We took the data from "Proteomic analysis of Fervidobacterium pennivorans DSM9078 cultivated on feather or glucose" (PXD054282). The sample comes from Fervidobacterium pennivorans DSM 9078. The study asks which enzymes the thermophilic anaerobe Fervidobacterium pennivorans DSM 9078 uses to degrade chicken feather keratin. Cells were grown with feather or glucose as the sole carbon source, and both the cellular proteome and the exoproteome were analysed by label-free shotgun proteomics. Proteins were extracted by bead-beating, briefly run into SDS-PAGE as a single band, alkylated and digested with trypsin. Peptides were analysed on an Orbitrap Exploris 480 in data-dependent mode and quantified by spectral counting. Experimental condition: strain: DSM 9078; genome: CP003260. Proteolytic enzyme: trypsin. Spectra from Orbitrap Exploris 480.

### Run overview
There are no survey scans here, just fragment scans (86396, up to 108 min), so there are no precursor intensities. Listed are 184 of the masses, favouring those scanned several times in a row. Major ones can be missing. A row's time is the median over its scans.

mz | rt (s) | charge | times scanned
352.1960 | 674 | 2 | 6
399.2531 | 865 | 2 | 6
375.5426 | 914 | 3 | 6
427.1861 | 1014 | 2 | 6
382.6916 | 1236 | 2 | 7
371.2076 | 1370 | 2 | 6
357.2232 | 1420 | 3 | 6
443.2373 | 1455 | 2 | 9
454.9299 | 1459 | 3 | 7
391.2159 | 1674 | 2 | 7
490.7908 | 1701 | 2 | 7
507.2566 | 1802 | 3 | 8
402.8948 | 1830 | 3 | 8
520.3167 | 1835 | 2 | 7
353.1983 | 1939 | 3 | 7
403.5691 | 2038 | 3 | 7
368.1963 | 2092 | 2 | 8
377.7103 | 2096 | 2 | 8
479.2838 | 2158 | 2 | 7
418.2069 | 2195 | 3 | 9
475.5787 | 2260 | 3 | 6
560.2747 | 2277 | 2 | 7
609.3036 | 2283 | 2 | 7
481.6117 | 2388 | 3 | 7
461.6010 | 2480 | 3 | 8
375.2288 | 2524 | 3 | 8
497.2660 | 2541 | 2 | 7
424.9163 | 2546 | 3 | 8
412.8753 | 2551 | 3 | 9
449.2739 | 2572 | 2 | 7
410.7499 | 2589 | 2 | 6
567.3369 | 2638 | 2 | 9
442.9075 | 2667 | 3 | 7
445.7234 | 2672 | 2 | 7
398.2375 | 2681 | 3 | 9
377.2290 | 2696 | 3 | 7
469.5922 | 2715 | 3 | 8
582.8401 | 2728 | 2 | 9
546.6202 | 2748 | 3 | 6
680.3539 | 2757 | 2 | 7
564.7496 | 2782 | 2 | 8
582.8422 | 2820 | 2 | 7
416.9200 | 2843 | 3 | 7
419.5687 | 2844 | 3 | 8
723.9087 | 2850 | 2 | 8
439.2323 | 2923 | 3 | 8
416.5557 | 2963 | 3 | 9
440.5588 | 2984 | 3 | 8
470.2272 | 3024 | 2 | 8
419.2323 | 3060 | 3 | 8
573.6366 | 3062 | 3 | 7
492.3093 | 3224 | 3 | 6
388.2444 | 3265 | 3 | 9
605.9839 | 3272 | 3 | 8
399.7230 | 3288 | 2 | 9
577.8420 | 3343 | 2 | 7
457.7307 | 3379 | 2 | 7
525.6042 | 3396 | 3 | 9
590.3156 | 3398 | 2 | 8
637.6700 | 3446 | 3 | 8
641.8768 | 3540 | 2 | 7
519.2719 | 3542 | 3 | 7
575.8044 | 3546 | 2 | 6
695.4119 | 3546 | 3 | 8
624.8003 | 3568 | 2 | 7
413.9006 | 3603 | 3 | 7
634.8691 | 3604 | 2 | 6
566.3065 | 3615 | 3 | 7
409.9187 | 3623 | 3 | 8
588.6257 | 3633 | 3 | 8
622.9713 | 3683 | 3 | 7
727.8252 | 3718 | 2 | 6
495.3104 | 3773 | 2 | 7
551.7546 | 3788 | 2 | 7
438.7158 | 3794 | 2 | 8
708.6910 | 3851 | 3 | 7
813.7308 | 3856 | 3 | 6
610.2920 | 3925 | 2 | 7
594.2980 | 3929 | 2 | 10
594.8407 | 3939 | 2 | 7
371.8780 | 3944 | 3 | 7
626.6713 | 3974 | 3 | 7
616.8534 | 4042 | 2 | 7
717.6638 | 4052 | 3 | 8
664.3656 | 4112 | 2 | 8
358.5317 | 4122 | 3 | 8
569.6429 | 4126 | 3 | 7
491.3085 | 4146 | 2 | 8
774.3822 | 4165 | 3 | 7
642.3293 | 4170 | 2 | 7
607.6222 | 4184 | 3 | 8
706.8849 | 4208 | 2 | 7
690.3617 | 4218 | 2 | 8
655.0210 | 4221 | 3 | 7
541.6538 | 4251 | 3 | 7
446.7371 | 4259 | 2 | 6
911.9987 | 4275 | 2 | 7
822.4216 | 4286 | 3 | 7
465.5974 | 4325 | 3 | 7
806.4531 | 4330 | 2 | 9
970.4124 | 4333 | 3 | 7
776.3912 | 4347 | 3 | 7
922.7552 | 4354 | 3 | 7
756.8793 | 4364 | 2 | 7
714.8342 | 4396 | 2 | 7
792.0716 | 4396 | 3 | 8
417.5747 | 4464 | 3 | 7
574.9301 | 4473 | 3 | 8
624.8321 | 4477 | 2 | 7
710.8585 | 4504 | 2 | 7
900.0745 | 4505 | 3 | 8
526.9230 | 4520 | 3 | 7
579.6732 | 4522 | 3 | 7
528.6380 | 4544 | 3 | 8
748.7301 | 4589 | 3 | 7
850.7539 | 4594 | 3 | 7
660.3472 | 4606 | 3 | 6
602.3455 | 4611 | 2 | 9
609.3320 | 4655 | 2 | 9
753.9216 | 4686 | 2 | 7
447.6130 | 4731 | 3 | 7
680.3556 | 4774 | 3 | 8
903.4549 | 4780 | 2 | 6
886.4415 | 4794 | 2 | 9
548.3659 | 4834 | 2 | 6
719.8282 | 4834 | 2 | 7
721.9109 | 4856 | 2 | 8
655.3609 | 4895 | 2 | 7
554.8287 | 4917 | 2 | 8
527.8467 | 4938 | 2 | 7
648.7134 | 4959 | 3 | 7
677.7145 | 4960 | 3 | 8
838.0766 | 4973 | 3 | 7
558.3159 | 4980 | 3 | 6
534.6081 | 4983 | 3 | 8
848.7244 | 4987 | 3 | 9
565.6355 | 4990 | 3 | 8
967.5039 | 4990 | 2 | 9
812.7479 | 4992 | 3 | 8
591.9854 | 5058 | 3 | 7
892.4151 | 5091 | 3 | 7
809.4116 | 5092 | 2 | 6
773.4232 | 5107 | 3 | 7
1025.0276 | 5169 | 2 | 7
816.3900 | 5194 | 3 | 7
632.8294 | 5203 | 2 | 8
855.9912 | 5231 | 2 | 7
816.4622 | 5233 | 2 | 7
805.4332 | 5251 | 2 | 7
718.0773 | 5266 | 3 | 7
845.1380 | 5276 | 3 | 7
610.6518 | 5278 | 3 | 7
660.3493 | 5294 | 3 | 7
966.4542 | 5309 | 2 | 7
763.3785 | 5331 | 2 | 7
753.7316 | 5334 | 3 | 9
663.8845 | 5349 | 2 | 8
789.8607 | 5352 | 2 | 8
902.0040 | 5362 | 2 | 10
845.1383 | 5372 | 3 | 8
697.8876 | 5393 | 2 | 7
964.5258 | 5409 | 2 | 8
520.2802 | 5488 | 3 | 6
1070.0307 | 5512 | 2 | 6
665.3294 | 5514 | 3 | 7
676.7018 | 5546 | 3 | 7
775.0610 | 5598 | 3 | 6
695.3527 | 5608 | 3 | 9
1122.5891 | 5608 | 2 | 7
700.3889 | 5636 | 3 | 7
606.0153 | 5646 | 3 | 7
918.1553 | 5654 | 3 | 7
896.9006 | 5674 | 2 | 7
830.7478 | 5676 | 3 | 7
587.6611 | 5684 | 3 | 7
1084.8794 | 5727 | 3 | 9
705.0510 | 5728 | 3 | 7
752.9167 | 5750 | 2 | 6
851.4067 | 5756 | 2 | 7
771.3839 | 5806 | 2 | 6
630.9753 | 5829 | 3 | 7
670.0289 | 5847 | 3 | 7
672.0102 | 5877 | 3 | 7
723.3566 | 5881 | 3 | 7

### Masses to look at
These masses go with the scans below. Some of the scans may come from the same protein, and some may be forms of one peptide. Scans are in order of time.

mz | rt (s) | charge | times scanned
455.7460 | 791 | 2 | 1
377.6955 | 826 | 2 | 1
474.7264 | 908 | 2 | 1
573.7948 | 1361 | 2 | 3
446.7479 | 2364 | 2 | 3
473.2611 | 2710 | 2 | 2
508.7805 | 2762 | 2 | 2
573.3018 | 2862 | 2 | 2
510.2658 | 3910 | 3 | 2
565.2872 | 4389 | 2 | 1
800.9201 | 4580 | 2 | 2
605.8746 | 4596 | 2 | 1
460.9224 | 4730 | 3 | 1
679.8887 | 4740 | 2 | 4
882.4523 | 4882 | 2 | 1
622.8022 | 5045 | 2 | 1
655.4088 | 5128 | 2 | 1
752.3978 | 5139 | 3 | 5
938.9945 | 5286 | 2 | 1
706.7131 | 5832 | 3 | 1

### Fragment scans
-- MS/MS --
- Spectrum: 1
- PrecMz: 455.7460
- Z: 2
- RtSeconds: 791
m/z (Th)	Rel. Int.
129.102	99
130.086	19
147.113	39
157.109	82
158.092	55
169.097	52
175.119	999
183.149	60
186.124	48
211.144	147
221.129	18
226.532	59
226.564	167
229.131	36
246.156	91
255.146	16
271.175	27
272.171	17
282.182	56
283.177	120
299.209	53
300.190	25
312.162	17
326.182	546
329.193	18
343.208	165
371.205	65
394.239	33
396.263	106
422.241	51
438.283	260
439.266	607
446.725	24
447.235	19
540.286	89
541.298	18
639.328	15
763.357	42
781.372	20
Possible peptides: unassigned

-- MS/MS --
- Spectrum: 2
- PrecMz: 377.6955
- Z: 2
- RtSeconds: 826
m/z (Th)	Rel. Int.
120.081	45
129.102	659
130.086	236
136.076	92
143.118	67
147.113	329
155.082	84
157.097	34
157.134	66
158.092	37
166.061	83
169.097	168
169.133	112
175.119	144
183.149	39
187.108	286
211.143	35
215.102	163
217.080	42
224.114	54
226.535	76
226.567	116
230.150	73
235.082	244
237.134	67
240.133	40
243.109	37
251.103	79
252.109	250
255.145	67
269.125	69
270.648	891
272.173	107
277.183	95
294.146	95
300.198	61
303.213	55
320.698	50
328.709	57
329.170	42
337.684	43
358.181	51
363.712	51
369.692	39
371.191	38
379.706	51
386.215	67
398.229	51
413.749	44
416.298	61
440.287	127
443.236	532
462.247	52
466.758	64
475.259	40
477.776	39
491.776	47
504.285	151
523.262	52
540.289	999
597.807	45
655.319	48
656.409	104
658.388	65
Possible peptides:
* VDPGNPR	confident
Source protein: Nucleotide sugar dehydrogenase (Ferpe_0090, H9U9Q9)
What each peak is:
* 155.082 = int. PG
* 158.092 = y1-NH3
* 175.119 = y1
* 187.108 = a2
* 215.102 = b2
* 255.145 = y2-NH3
* 269.125 = int. PGN
* 270.648 = y5^2
* 272.173 = y2
* 294.146 = b3-H2O
* 386.215 = y3
* 443.236 = y4
* 523.262 = y5-NH3
* 540.289 = y5
* 655.319 = y6

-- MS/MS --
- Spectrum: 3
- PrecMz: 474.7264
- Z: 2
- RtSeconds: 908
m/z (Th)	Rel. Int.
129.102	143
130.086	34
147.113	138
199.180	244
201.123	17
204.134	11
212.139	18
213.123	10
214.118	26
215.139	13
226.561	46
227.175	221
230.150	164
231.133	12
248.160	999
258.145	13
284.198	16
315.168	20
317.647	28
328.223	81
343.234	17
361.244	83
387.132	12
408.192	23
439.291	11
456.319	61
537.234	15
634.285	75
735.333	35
Possible peptides:
* GGVTPEC(+57.02)TK	confident
Source protein: Nucleotide sugar dehydrogenase (Ferpe_0090, H9U9Q9)
What each peak is:
* 129.102 = y1-H2O
* 130.086 = y1-NH3
* 147.113 = y1
* 201.123 = int. VT
* 214.118 = b3
* 230.150 = y2-H2O
* 231.133 = y2-NH3
* 248.160 = y2
* 258.145 = int. GVT
* 315.168 = b4
* 317.647 = y5^2
* 387.132 = int. PEC(+57.02)
* 408.192 = y3
* 537.234 = y4
* 634.285 = y5
* 735.333 = y6

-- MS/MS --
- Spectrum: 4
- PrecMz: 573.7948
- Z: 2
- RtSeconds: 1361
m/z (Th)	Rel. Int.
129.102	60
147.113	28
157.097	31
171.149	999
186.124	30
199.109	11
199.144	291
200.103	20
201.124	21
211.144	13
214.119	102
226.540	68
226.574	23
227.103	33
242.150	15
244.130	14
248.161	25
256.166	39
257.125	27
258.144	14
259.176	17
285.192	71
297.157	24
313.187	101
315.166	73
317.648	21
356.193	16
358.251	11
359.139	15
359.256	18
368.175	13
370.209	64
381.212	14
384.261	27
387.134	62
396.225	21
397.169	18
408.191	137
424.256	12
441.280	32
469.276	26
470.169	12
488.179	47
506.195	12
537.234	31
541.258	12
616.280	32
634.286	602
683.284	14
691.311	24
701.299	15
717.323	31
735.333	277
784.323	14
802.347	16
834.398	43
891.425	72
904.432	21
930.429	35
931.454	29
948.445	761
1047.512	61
Compared with scan 3, the neutral mass is about 198.14 Da heavier. The peaks in common include that scan's y1, y2, y3, y4, y5, y5^2 and y6.
Possible peptides:
* VVGGVTPEC(+57.02)TK	confident
Source protein: Nucleotide sugar dehydrogenase (Ferpe_0090, H9U9Q9)
What each peak is:
* 129.102 = y1-H2O
* 147.113 = y1
* 157.097 = int. VG
* 171.149 = a2
* 199.109 = int. TP
* 199.144 = b2
* 201.124 = int. VT
* 214.119 = int. VGG
* 227.103 = int. PE
* 248.161 = y2
* 256.166 = b3
* 258.144 = int. GVT
* 285.192 = a4
* 313.187 = b4
* 315.166 = int. GGVT
* 317.648 = y5^2
* 387.134 = int. PEC(+57.02)
* 408.191 = y3
* 488.179 = int. TPEC(+57.02)
* 537.234 = y4
* 616.280 = y5-H2O
* 634.286 = y5
* 717.323 = y6-H2O
* 735.333 = y6
* 834.398 = y7
* 891.425 = y8
* 930.429 = y9-H2O
* 948.445 = y9
* 1047.512 = y10

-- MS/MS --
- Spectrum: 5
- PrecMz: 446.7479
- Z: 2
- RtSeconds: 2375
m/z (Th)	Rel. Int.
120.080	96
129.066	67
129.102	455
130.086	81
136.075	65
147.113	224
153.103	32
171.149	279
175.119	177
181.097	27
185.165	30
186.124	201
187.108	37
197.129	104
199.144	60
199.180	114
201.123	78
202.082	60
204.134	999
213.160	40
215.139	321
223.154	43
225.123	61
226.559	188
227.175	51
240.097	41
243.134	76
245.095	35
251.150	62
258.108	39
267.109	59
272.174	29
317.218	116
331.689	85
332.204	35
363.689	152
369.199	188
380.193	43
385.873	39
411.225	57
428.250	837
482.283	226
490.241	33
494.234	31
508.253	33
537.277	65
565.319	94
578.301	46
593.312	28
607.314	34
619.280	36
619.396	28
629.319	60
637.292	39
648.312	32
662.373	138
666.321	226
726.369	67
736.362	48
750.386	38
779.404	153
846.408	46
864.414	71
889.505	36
Possible peptides:
* ILENTFR	fairly confident
Source protein: Nucleotide sugar dehydrogenase (Ferpe_0090, H9U9Q9)
What each peak is:
* 120.080 = imm F
* 175.119 = y1
* 199.180 = a2
* 227.175 = b2
* 537.277 = y4
* 648.312 = y5-H2O
* 666.321 = y5
* 779.404 = y6

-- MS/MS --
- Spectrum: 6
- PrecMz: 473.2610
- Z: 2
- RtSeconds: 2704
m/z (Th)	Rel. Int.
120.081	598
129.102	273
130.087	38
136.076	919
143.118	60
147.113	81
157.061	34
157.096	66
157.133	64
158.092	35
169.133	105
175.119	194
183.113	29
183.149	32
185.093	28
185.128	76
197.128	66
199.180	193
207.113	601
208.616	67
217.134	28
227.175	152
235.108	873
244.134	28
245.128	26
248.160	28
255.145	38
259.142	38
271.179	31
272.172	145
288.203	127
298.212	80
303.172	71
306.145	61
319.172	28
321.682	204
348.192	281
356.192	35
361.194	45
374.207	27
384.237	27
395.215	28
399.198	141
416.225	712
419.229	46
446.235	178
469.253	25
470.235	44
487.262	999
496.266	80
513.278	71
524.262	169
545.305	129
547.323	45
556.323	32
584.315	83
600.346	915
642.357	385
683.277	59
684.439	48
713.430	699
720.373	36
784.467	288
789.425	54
Possible peptides:
* GVFPVSSPR	confident
Source protein: Nucleotide sugar dehydrogenase (Ferpe_0090, H9U9Q9)
What each peak is:
* 120.081 = imm F
* 129.102 = a2
* 157.096 = b2
* 158.092 = y1-NH3
* 175.119 = y1
* 255.145 = y2-NH3
* 272.172 = y2
* 321.682 = y6^2
* 395.215 = y7^2
* 446.235 = y4
* 545.305 = y5
* 642.357 = y6
* 789.425 = y7

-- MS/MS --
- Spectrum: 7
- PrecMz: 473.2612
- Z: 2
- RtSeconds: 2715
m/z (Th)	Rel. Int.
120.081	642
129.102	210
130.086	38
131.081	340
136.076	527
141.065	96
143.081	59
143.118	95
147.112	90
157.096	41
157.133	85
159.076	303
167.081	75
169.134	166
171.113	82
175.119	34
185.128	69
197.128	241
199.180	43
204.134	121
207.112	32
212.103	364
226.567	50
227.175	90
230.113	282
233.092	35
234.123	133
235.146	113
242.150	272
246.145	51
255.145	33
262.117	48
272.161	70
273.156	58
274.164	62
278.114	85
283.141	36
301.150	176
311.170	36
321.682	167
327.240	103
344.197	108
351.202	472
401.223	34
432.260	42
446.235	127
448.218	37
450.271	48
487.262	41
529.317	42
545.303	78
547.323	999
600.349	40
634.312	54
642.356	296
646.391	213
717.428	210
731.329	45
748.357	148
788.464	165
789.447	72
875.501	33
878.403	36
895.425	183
The same precursor as scan 6 and at about the same time. The peaks in common include scan 6's b2, y1, y4, y5, y6 and y6^2.
Possible peptides:
* GVFPVSSPR	leaning
Source protein: Nucleotide sugar dehydrogenase (Ferpe_0090, H9U9Q9), if the peptide is right
What each peak is:
* 120.081 = imm F
* 129.102 = a2
* 157.096 = b2
* 175.119 = y1
* 255.145 = y2-NH3
* 273.156 = y5^2
* 321.682 = y6^2
* 446.235 = y4
* 545.303 = y5
* 642.356 = y6

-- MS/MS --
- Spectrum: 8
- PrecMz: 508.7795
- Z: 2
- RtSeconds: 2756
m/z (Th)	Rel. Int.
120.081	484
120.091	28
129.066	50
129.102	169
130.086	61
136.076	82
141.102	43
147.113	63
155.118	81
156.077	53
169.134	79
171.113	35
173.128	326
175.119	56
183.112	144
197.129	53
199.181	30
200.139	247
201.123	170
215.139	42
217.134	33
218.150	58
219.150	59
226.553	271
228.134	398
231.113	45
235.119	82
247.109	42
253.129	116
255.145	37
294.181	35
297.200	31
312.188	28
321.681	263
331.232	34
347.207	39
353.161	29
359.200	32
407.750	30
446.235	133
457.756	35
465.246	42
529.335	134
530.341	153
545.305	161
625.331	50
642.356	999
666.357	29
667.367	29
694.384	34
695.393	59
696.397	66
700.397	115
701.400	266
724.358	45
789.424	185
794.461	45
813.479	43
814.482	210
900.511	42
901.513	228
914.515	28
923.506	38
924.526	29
Compared with scan 6, the neutral mass is about 71.04 Da heavier. The peaks in common include that scan's y1, y4, y5, y6, y6^2 and y7. Moved by the same mass: that scan's b2 to 228.134 (b3 here).
Possible peptides:
* AGVFPVSSPR	confident
Source protein: Nucleotide sugar dehydrogenase (Ferpe_0090, H9U9Q9)
What each peak is:
* 120.081 = imm F
* 129.066 = b2
* 169.134 = int. PV-CO
* 175.119 = y1
* 197.129 = int. PV
* 200.139 = a3
* 228.134 = b3
* 255.145 = y2-NH3
* 321.681 = y6^2
* 359.200 = y3
* 446.235 = y4
* 545.305 = y5
* 625.331 = y6-NH3
* 642.356 = y6
* 789.424 = y7

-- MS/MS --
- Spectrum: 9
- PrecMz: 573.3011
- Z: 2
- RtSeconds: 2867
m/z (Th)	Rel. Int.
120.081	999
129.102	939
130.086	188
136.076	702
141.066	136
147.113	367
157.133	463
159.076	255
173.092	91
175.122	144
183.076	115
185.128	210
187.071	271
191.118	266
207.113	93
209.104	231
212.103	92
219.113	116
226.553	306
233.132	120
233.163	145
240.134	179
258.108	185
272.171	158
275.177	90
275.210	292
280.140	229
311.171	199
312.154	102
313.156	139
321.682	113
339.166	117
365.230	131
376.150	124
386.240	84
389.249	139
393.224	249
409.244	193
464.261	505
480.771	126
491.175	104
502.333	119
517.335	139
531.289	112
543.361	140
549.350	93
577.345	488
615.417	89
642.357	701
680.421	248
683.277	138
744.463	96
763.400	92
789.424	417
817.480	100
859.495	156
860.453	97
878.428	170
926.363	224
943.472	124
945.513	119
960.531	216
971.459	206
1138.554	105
Relative to scan 8, this peptide measures about 129.04 Da heavier. Recurring here: that scan's y1, y6, y6^2 and y7. Moved by the same mass: scan 8's b2 to 258.108 (b3 here).
Possible peptides:
* EAGVFPVSSPR	confident
Source protein: Nucleotide sugar dehydrogenase (Ferpe_0090, H9U9Q9)
What each peak is:
* 120.081 = imm F
* 173.092 = a2
* 175.122 = y1
* 183.076 = b2-H2O
* 258.108 = b3
* 272.171 = y2
* 321.682 = y6^2
* 339.166 = b4-H2O
* 642.357 = y6
* 789.424 = y7
* 945.513 = y9

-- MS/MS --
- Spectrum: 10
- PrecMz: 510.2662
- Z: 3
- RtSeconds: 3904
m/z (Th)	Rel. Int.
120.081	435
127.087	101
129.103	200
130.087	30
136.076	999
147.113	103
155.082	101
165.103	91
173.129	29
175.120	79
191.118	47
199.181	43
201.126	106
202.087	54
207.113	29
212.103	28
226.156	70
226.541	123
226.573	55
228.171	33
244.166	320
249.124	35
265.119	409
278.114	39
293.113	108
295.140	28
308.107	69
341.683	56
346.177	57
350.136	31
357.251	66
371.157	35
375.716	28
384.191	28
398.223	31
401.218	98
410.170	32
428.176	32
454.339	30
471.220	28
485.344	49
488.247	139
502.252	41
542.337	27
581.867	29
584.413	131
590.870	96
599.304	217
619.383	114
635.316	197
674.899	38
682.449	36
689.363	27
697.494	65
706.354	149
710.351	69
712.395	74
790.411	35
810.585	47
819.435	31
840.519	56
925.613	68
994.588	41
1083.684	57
Possible peptides:
* VGKDFYLAFSPER	confident
Source protein: Nucleotide sugar dehydrogenase (Ferpe_0090, H9U9Q9)
What each peak is:
* 120.081 = imm F
* 129.103 = a2
* 136.076 = imm Y
* 175.120 = y1
* 384.191 = y3-NH3
* 401.218 = y3
* 471.220 = y4-NH3
* 488.247 = y4
* 635.316 = y5
* 706.354 = y6
* 710.351 = b6
* 819.435 = y7
Another precursor seems to contribute: YEGPGTDLIVKLPK (3+), giving y1 147.113, y2 244.166, b2 293.113, b3 350.136, y3 357.251, y4 485.344, y5 584.413, y6 697.494, y7 810.585, y8 925.613, y10 1083.684

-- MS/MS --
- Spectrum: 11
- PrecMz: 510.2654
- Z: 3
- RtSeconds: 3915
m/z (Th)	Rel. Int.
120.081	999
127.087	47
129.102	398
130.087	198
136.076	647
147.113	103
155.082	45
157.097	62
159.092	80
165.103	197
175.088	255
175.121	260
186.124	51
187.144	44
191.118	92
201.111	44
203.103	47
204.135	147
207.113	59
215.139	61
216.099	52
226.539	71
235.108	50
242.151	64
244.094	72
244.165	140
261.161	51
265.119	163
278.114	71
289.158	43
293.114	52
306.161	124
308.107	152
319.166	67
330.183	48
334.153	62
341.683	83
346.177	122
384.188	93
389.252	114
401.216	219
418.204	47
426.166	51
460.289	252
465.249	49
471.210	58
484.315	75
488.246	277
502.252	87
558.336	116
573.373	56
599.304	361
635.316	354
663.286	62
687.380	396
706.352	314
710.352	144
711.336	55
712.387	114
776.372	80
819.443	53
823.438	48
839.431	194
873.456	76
Same precursor as scan 10 and at about the same time. Recurring here: scan 10's b6, y1, y3, y4, y5, y6 and y7.
Possible peptides:
* VGKDFYLAFSPER	confident
Source protein: Nucleotide sugar dehydrogenase (Ferpe_0090, H9U9Q9)
What each peak is:
* 120.081 = imm F
* 129.102 = a2
* 136.076 = imm Y
* 157.097 = b2
* 175.121 = y1
* 186.124 = int. GK
* 201.111 = y3^2
* 207.113 = int. FS-CO
* 235.108 = int. FS
* 384.188 = y3-NH3
* 401.216 = y3
* 426.166 = int. DFY
* 488.246 = y4
* 635.316 = y5
* 706.352 = y6
* 710.352 = b6
* 819.443 = y7
* 823.438 = b7
Another precursor seems to contribute: KLEILNENIATLR (3+), giving y3 389.252, y4 460.289, b4 484.315, y5 573.373

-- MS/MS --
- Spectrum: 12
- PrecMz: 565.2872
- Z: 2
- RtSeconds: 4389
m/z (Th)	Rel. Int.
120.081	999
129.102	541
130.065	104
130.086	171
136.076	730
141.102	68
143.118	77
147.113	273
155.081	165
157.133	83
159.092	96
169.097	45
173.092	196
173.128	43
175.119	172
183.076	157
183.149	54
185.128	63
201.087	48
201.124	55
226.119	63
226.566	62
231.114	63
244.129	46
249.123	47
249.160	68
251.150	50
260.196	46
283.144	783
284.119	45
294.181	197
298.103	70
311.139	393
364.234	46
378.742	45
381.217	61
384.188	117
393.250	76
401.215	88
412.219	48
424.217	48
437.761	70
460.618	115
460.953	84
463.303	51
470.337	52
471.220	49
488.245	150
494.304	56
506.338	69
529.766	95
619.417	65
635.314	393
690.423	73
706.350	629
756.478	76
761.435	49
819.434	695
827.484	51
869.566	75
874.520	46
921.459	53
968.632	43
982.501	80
Relative to scan 11, the neutral mass is about 399.21 Da lighter. Recurring here: scan 11's y1, y3, y4, y5, y6 and y7. Moved by the same mass: that scan's b6 to 311.139 (b2 here).
Possible peptides:
* FYLAFSPER	confident
Source protein: Nucleotide sugar dehydrogenase (Ferpe_0090, H9U9Q9)
What each peak is:
* 120.081 = imm F
* 136.076 = imm Y
* 157.133 = int. LA-CO
* 175.119 = y1
* 185.128 = int. LA
* 283.144 = a2
* 311.139 = b2
* 384.188 = y3-NH3
* 401.215 = y3
* 471.220 = y4-NH3
* 488.245 = y4
* 635.314 = y5
* 706.350 = y6
* 819.434 = y7
* 982.501 = y8

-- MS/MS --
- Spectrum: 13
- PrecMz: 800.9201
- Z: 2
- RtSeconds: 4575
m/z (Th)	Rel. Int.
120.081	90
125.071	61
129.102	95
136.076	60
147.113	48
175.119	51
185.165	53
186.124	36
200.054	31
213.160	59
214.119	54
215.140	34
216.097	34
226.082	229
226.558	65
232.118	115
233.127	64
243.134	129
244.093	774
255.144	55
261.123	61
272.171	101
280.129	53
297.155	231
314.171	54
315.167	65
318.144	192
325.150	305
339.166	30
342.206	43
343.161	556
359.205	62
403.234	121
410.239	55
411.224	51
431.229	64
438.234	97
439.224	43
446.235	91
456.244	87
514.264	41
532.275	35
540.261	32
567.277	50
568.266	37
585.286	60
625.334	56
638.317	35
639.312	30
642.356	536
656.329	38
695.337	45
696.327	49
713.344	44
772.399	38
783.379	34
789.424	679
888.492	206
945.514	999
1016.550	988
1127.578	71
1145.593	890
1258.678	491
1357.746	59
Relative to scan 9, the neutral mass is about 455.24 Da heavier. The peaks in common include scan 9's y1, y2, y6, y7 and y9. Shifted by that mass: scan 9's b3 to 713.344 (b7 here).
Possible peptides:
* ENVLEAGVFPVSSPR	confident
Source protein: Nucleotide sugar dehydrogenase (Ferpe_0090, H9U9Q9)
What each peak is:
* 120.081 = imm F
* 175.119 = y1
* 185.165 = int. VL-CO
* 186.124 = int. NV-CO
* 213.160 = int. VL
* 214.119 = int. NV
* 215.140 = int. LE-CO
* 216.097 = a2
* 226.082 = b2-H2O
* 243.134 = int. LE
* 244.093 = b2
* 255.144 = y2-NH3
* 272.171 = y2
* 314.171 = int. LEA
* 315.167 = a3
* 325.150 = b3-H2O
* 343.161 = b3
* 359.205 = y3
* 431.229 = int. FPVS
* 438.234 = b4-H2O
* 446.235 = y4
* 456.244 = b4
* 567.277 = b5-H2O
* 568.266 = b5-NH3
* 585.286 = b5
* 625.334 = y6-NH3
* 638.317 = b6-H2O
* 642.356 = y6
* 656.329 = b6
* 695.337 = b7-H2O
* 713.344 = b7
* 772.399 = y7-NH3
* 789.424 = y7
* 888.492 = y8
* 945.514 = y9
* 1016.550 = y10
* 1127.578 = y11-H2O
* 1145.593 = y11
* 1258.678 = y12
* 1357.746 = y13

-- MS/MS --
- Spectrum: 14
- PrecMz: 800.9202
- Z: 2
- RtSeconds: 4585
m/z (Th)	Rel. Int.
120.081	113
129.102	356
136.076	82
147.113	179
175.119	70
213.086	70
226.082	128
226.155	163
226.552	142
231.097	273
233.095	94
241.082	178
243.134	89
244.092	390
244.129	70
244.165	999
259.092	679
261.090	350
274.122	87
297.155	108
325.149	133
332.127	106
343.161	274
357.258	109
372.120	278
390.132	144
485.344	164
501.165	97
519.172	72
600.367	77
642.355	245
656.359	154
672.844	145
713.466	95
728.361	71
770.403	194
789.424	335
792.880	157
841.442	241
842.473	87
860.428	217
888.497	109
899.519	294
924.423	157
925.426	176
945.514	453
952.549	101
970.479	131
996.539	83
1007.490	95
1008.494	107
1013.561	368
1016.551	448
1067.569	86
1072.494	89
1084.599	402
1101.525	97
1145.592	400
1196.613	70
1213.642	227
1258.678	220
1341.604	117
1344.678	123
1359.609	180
The same precursor as scan 13 and at about the same time. The peaks in common include scan 13's y1, y6, y7, y8, y9, y10, y11 and y12.
Possible peptides:
* ENVLEAGVFPVSSPR	confident
Source protein: Nucleotide sugar dehydrogenase (Ferpe_0090, H9U9Q9)
What each peak is:
* 120.081 = imm F
* 175.119 = y1
* 226.082 = b2-H2O
* 244.092 = b2
* 325.149 = b3-H2O
* 343.161 = b3
* 642.355 = y6
* 789.424 = y7
* 888.497 = y8
* 945.514 = y9
* 1016.551 = y10
* 1145.592 = y11
* 1258.678 = y12

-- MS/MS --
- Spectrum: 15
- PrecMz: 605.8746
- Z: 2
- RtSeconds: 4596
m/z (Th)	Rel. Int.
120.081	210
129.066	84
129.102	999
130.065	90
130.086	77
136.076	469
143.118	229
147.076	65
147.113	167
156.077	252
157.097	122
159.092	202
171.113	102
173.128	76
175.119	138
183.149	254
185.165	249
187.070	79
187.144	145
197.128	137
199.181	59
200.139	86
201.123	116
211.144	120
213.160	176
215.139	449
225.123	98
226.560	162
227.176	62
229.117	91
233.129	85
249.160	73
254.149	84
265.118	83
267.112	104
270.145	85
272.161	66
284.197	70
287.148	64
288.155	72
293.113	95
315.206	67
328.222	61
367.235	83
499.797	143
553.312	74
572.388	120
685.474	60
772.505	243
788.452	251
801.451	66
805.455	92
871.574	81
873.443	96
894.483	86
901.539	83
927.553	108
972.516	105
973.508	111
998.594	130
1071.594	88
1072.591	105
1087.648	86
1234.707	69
Possible peptides:
* VLPILQETGLK	leaning
Source protein: Nucleotide sugar dehydrogenase (Ferpe_0090, H9U9Q9), if the peptide is right
What each peak is:
* 129.102 = y1-H2O
* 130.086 = y1-NH3
* 147.113 = y1
* 185.165 = a2
* 213.160 = b2
* 499.797 = y9^2
* 788.452 = y7
* 901.539 = y8
* 998.594 = y9

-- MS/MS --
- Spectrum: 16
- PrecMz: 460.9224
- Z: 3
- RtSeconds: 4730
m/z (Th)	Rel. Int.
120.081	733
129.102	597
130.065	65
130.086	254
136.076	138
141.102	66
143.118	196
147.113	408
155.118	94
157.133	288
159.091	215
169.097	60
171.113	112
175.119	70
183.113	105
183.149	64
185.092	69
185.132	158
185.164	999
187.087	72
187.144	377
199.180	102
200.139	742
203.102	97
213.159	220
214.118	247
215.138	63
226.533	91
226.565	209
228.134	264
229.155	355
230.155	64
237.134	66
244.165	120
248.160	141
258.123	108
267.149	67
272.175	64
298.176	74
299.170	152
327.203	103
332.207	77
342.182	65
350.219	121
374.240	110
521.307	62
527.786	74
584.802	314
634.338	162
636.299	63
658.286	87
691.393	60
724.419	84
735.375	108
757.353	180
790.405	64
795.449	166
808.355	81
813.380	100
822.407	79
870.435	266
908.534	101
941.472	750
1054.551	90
Possible peptides:
* LVNIALVQEMTK + a sodium ion in place of a proton (+21.982 Da) (site open)	fairly confident
Source protein: Nucleotide sugar dehydrogenase (Ferpe_0090, H9U9Q9)
What each peak is:
* 129.102 = y1-H2O
* 130.086 = y1-NH3
* 147.113 = y1
* 185.164 = a2
* 213.159 = b2
* 248.160 = y2
* 299.170 = int. NIA
* 327.203 = b3
* 527.786 = y9^2
* 584.802 = y10^2
* 634.338 = y11^2
* 658.286 = y5
* 757.353 = y6
* 870.435 = y7
* 941.472 = y8
* 1054.551 = y9

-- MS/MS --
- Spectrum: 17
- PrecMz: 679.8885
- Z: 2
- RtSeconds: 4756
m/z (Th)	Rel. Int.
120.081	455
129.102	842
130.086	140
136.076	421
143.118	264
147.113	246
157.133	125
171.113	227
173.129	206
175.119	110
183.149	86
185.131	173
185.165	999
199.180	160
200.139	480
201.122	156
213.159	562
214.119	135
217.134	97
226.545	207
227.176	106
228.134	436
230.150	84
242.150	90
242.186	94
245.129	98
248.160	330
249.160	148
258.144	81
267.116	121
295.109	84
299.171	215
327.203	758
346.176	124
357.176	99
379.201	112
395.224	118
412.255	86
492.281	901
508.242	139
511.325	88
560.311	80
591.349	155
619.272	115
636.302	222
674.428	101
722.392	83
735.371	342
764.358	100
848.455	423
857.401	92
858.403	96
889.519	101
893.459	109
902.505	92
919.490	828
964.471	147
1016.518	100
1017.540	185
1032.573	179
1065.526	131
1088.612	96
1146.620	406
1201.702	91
Compared with scan 16, this peptide measures about 21.98 Da lighter. Recurring here: scan 16's b2, b3, y1 and y2. Moved by the same mass: scan 16's y5 to 636.302, y6 to 735.371, y7 to 848.455, y8 to 919.490, y9 to 1032.573.
Possible peptides:
* LVNIALVQEMTK	confident
Source protein: Nucleotide sugar dehydrogenase (Ferpe_0090, H9U9Q9)
What each peak is:
* 129.102 = y1-H2O
* 130.086 = y1-NH3
* 147.113 = y1
* 185.165 = a2
* 200.139 = int. NI-CO
* 213.159 = b2
* 214.119 = int. VN
* 228.134 = int. NI
* 230.150 = y2-H2O
* 248.160 = y2
* 299.171 = int. NIA
* 327.203 = b3
* 357.176 = int. VQE
* 379.201 = y3
* 412.255 = int. NIAL
* 508.242 = y4
* 511.325 = b5
* 619.272 = y5-NH3
* 636.302 = y5
* 735.371 = y6
* 848.455 = y7
* 919.490 = y8
* 1032.573 = y9
* 1146.620 = y10
Another precursor seems to contribute: IKVGIYIDDEGNMVPFTK (3+), giving b2 242.186, y4 492.281, y5 591.349, b6 674.428, y6 722.392, y8 893.459

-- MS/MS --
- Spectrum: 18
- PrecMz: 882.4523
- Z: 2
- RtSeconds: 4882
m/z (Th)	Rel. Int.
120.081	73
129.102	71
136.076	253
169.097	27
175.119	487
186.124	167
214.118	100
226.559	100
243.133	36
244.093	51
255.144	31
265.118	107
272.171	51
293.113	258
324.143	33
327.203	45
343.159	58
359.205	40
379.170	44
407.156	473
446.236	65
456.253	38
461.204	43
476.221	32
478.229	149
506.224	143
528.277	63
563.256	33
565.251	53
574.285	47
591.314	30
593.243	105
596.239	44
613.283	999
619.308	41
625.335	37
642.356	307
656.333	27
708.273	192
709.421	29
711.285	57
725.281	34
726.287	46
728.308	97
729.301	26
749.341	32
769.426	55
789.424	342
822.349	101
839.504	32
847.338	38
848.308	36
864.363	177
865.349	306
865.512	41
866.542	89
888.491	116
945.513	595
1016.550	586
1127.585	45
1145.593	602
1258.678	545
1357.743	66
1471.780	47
Relative to scan 14, this peptide measures about 163.06 Da heavier. The peaks in common include scan 14's y1, y6, y7, y8, y9, y10, y11 and y12. Moved by the same mass: that scan's b2 to 407.156 (b3 here), b3 to 506.224 (b4 here).
Possible peptides:
* YENVLEAGVFPVSSPR	confident
Source protein: Nucleotide sugar dehydrogenase (Ferpe_0090, H9U9Q9)
What each peak is:
* 120.081 = imm F
* 136.076 = imm Y
* 175.119 = y1
* 186.124 = int. NV-CO
* 214.118 = int. NV
* 243.133 = int. LE
* 244.093 = int. EN
* 255.144 = y2-NH3
* 265.118 = a2
* 272.171 = y2
* 293.113 = b2
* 327.203 = int. NVL
* 343.159 = int. ENV
* 359.205 = y3
* 407.156 = b3
* 446.236 = y4
* 478.229 = a4
* 506.224 = b4
* 528.277 = y5-NH3
* 591.314 = a5
* 619.308 = b5
* 625.335 = y6-NH3
* 642.356 = y6
* 789.424 = y7
* 888.491 = y8
* 945.513 = y9
* 1016.550 = y10
* 1127.585 = y11-H2O
* 1145.593 = y11
* 1258.678 = y12
* 1357.743 = y13
* 1471.780 = y14

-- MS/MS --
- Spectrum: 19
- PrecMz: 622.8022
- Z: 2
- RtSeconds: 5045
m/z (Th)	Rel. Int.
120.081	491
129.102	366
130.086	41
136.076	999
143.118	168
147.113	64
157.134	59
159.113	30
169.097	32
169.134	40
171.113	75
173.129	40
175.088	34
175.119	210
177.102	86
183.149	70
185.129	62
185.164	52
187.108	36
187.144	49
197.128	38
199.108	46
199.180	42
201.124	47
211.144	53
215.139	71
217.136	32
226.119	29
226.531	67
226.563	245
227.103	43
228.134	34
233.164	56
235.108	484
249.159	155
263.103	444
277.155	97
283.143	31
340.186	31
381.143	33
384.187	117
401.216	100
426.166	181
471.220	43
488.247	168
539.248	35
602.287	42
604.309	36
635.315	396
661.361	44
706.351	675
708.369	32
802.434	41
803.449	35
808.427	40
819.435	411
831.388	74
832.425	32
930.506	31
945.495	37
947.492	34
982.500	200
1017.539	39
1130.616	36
Against scan 12, the neutral mass is about 115.03 Da heavier. The peaks in common include scan 12's y1, y3, y4, y5, y6, y7 and y8. Moved by the same mass: that scan's b2 to 426.166 (b3 here).
Possible peptides:
* DFYLAFSPER	confident
Source protein: Nucleotide sugar dehydrogenase (Ferpe_0090, H9U9Q9)
What each peak is:
* 120.081 = imm F
* 136.076 = imm Y
* 157.134 = int. LA-CO
* 175.119 = y1
* 185.129 = int. LA
* 199.108 = int. PE-CO
* 227.103 = int. PE
* 235.108 = a2
* 249.159 = int. YL-CO
* 263.103 = b2
* 277.155 = int. YL
* 384.187 = y3-NH3
* 401.216 = y3
* 426.166 = b3
* 471.220 = y4-NH3
* 488.247 = y4
* 539.248 = b4
* 635.315 = y5
* 706.351 = y6
* 819.435 = y7
* 982.500 = y8

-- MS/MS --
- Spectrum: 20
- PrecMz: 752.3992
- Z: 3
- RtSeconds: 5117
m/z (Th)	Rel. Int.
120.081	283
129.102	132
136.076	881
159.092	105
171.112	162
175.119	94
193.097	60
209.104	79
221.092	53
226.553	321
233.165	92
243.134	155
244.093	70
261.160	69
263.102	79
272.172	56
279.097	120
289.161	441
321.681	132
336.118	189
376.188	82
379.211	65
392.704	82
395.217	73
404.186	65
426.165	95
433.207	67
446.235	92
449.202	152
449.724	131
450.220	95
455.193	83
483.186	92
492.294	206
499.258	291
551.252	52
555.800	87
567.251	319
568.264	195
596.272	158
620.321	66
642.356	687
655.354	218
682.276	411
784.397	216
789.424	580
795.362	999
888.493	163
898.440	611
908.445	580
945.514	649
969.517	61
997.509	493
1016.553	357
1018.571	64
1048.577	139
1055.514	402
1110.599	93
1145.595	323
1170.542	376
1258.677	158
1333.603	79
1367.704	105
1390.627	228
Compared with scan 18, the neutral mass is about 491.29 Da heavier. The peaks in common include that scan's y4, y6, y7, y8, y9, y10, y11 and y12. Moved by the same mass: that scan's b2 to 784.397 (b7 here), b3 to 898.440 (b8 here), b4 to 997.509 (b9 here), b5 to 1110.599 (b10 here).
Possible peptides:
* HAVALYENVLEAGVFPVSSPR	confident
Source protein: Nucleotide sugar dehydrogenase (Ferpe_0090, H9U9Q9)
What each peak is:
* 120.081 = imm F
* 136.076 = imm Y
* 175.119 = y1
* 209.104 = b2
* 243.134 = int. LE
* 244.093 = int. EN
* 272.172 = y2
* 321.681 = y6^2
* 379.211 = b4
* 392.704 = b7^2
* 395.217 = y7^2
* 446.235 = y4
* 449.724 = b8^2
* 492.294 = b5
* 499.258 = b9^2
* 555.800 = b10^2
* 620.321 = b11^2
* 642.356 = y6
* 655.354 = b6
* 784.397 = b7
* 789.424 = y7
* 888.493 = y8
* 898.440 = b8
* 945.514 = y9
* 969.517 = a9
* 997.509 = b9
* 1016.553 = y10
* 1110.599 = b10
* 1145.595 = y11
* 1258.677 = y12
* 1367.704 = b13
Another precursor seems to contribute: IGYDFIIDYDNR (2+), giving b2 171.112, y2 289.161, y3 404.186, b4 449.202, y4 567.251, b5 596.272, y5 682.276, y6 795.362, y7 908.445, y8 1055.514, y9 1170.542, y10 1333.603, y11 1390.627

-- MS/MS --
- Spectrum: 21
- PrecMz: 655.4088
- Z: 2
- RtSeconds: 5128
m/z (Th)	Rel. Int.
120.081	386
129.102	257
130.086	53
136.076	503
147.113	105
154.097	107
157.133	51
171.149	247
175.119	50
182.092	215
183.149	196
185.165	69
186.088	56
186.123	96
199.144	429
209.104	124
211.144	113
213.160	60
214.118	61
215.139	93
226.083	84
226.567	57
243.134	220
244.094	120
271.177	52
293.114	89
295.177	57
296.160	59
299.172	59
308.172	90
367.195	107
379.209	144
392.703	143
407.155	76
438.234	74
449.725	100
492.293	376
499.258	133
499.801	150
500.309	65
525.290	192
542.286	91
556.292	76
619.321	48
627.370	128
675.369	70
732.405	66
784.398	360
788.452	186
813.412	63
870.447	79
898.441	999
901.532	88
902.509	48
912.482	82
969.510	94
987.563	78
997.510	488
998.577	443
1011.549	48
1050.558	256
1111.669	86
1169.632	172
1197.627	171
Possible peptides:
* VVLPILQETGLK	confident
Source protein: Nucleotide sugar dehydrogenase (Ferpe_0090, H9U9Q9)
What each peak is:
* 129.102 = y1-H2O
* 130.086 = y1-NH3
* 147.113 = y1
* 171.149 = a2
* 199.144 = b2
* 499.801 = y9^2
* 675.369 = y6
* 788.452 = y7
* 901.532 = y8
* 998.577 = y9
* 1111.669 = y10

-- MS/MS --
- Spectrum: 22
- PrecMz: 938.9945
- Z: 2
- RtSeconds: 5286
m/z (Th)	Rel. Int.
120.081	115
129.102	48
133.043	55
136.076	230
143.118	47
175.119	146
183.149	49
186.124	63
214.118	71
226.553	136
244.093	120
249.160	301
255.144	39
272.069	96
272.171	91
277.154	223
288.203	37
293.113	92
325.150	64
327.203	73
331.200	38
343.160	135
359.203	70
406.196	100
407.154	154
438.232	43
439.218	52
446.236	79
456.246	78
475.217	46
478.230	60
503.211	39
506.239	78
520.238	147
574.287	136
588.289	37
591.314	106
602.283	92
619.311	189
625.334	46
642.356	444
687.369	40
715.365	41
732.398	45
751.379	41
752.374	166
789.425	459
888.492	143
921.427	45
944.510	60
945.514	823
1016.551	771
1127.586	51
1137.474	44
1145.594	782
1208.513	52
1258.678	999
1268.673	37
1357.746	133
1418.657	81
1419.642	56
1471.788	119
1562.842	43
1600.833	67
Compared with scan 18, the neutral mass is about 113.08 Da heavier. The peaks in common include that scan's y7, y8, y9, y10, y11, y12, y13 and y14. Shifted by that mass: scan 18's b2 to 406.196 (b3 here), b3 to 520.238 (b4 here), b4 to 619.311 (b5 here), b5 to 732.398 (b6 here).
Possible peptides:
* LYENVLEAGVFPVSSPR	confident
Source protein: Nucleotide sugar dehydrogenase (Ferpe_0090, H9U9Q9)
What each peak is:
* 120.081 = imm F
* 136.076 = imm Y
* 175.119 = y1
* 186.124 = int. NV-CO
* 214.118 = int. NV
* 244.093 = int. EN
* 249.160 = a2
* 255.144 = y2-NH3
* 272.171 = y2
* 277.154 = b2
* 293.113 = int. YE
* 325.150 = int. ENV-H2O
* 327.203 = int. NVL
* 343.160 = int. ENV
* 359.203 = y3
* 406.196 = b3
* 407.154 = int. YEN
* 446.236 = y4
* 456.246 = int. ENVL
* 503.211 = b4-NH3
* 520.238 = b4
* 591.314 = a5
* 602.283 = b5-NH3
* 619.311 = b5
* 625.334 = y6-NH3
* 642.356 = y6
* 715.365 = b6-NH3
* 732.398 = b6
* 789.425 = y7
* 888.492 = y8
* 945.514 = y9
* 1016.551 = y10
* 1127.586 = y11-H2O
* 1145.594 = y11
* 1258.678 = y12
* 1357.746 = y13
* 1471.788 = y14
* 1600.833 = y15

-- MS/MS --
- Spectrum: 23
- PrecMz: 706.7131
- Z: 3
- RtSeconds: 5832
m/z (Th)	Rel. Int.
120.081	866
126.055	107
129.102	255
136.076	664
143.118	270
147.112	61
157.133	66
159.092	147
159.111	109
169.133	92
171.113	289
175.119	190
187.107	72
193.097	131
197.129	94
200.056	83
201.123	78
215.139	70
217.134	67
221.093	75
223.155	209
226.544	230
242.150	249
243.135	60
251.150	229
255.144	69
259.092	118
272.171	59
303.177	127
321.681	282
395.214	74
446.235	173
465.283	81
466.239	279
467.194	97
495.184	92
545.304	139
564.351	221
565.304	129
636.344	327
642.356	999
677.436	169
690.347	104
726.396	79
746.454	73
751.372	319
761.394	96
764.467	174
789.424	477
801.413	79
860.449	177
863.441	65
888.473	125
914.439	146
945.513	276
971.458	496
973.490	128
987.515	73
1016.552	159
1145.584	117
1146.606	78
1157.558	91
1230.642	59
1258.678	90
Relative to scan 20, the neutral mass is about 137.06 Da lighter. Recurring here: scan 20's y6, y6^2, y7, y7^2, y9, y10, y11 and y12. Moved by the same mass: scan 20's b4 to 242.150 (b3 here), b9 to 860.449 (b8 here), b13 to 1230.642 (b12 here).
Possible peptides:
* AVALYENVLEAGVFPVSSPR	confident
Source protein: Nucleotide sugar dehydrogenase (Ferpe_0090, H9U9Q9)
What each peak is:
* 120.081 = imm F
* 136.076 = imm Y
* 143.118 = a2
* 159.111 = int. VS-CO
* 169.133 = int. PV-CO
* 171.113 = b2
* 175.119 = y1
* 187.107 = int. VS
* 197.129 = int. PV
* 215.139 = int. LE-CO
* 242.150 = b3
* 243.135 = int. LE
* 255.144 = y2-NH3
* 272.171 = y2
* 321.681 = y6^2
* 395.214 = y7^2
* 446.235 = y4
* 545.304 = y5
* 642.356 = y6
* 789.424 = y7
* 860.449 = b8
* 945.513 = y9
* 1016.552 = y10
* 1145.584 = y11
* 1230.642 = b12
* 1258.678 = y12

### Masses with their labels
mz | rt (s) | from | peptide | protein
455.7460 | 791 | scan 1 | no label | -
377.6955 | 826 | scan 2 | VDPGNPR | Nucleotide sugar dehydrogenase (H9U9Q9)
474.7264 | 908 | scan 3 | GGVTPEC(+57.02)TK | Nucleotide sugar dehydrogenase (H9U9Q9)
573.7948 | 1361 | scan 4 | VVGGVTPEC(+57.02)TK | Nucleotide sugar dehydrogenase (H9U9Q9)
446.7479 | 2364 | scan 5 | ILENTFR | Nucleotide sugar dehydrogenase (H9U9Q9)
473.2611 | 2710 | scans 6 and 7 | GVFPVSSPR | Nucleotide sugar dehydrogenase (H9U9Q9)
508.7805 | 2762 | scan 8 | AGVFPVSSPR | Nucleotide sugar dehydrogenase (H9U9Q9)
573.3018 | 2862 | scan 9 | EAGVFPVSSPR | Nucleotide sugar dehydrogenase (H9U9Q9)
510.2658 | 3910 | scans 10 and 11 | VGKDFYLAFSPER | Nucleotide sugar dehydrogenase (H9U9Q9)
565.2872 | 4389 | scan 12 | FYLAFSPER | Nucleotide sugar dehydrogenase (H9U9Q9)
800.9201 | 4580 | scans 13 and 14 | ENVLEAGVFPVSSPR | Nucleotide sugar dehydrogenase (H9U9Q9)
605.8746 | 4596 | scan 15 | VLPILQETGLK (uncertain) | Nucleotide sugar dehydrogenase (H9U9Q9), if the peptide is right
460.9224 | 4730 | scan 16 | LVNIALVQEMTK plus a sodium ion in place of a proton (+21.982 Da), site not determined | Nucleotide sugar dehydrogenase (H9U9Q9)
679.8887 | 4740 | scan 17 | LVNIALVQEMTK | Nucleotide sugar dehydrogenase (H9U9Q9)
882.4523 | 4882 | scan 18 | YENVLEAGVFPVSSPR | Nucleotide sugar dehydrogenase (H9U9Q9)
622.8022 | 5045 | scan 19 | DFYLAFSPER | Nucleotide sugar dehydrogenase (H9U9Q9)
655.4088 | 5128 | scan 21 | VVLPILQETGLK | Nucleotide sugar dehydrogenase (H9U9Q9)
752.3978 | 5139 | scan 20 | HAVALYENVLEAGVFPVSSPR | Nucleotide sugar dehydrogenase (H9U9Q9)
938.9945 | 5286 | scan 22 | LYENVLEAGVFPVSSPR | Nucleotide sugar dehydrogenase (H9U9Q9)
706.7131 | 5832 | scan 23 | AVALYENVLEAGVFPVSSPR | Nucleotide sugar dehydrogenase (H9U9Q9)

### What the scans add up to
- Scans 2, 3, 4, 5, 6, 8, 9, 10, 11, 12, 13, 14, 16, 17, 18, 19, 20, 21, 22 and 23: 17 peptides of Nucleotide sugar dehydrogenase (Ferpe_0090, H9U9Q9). These scans cover residues 139-170, 179-210 and 217-235 of its 432 residues. Scans 7 and 15 may belong here too.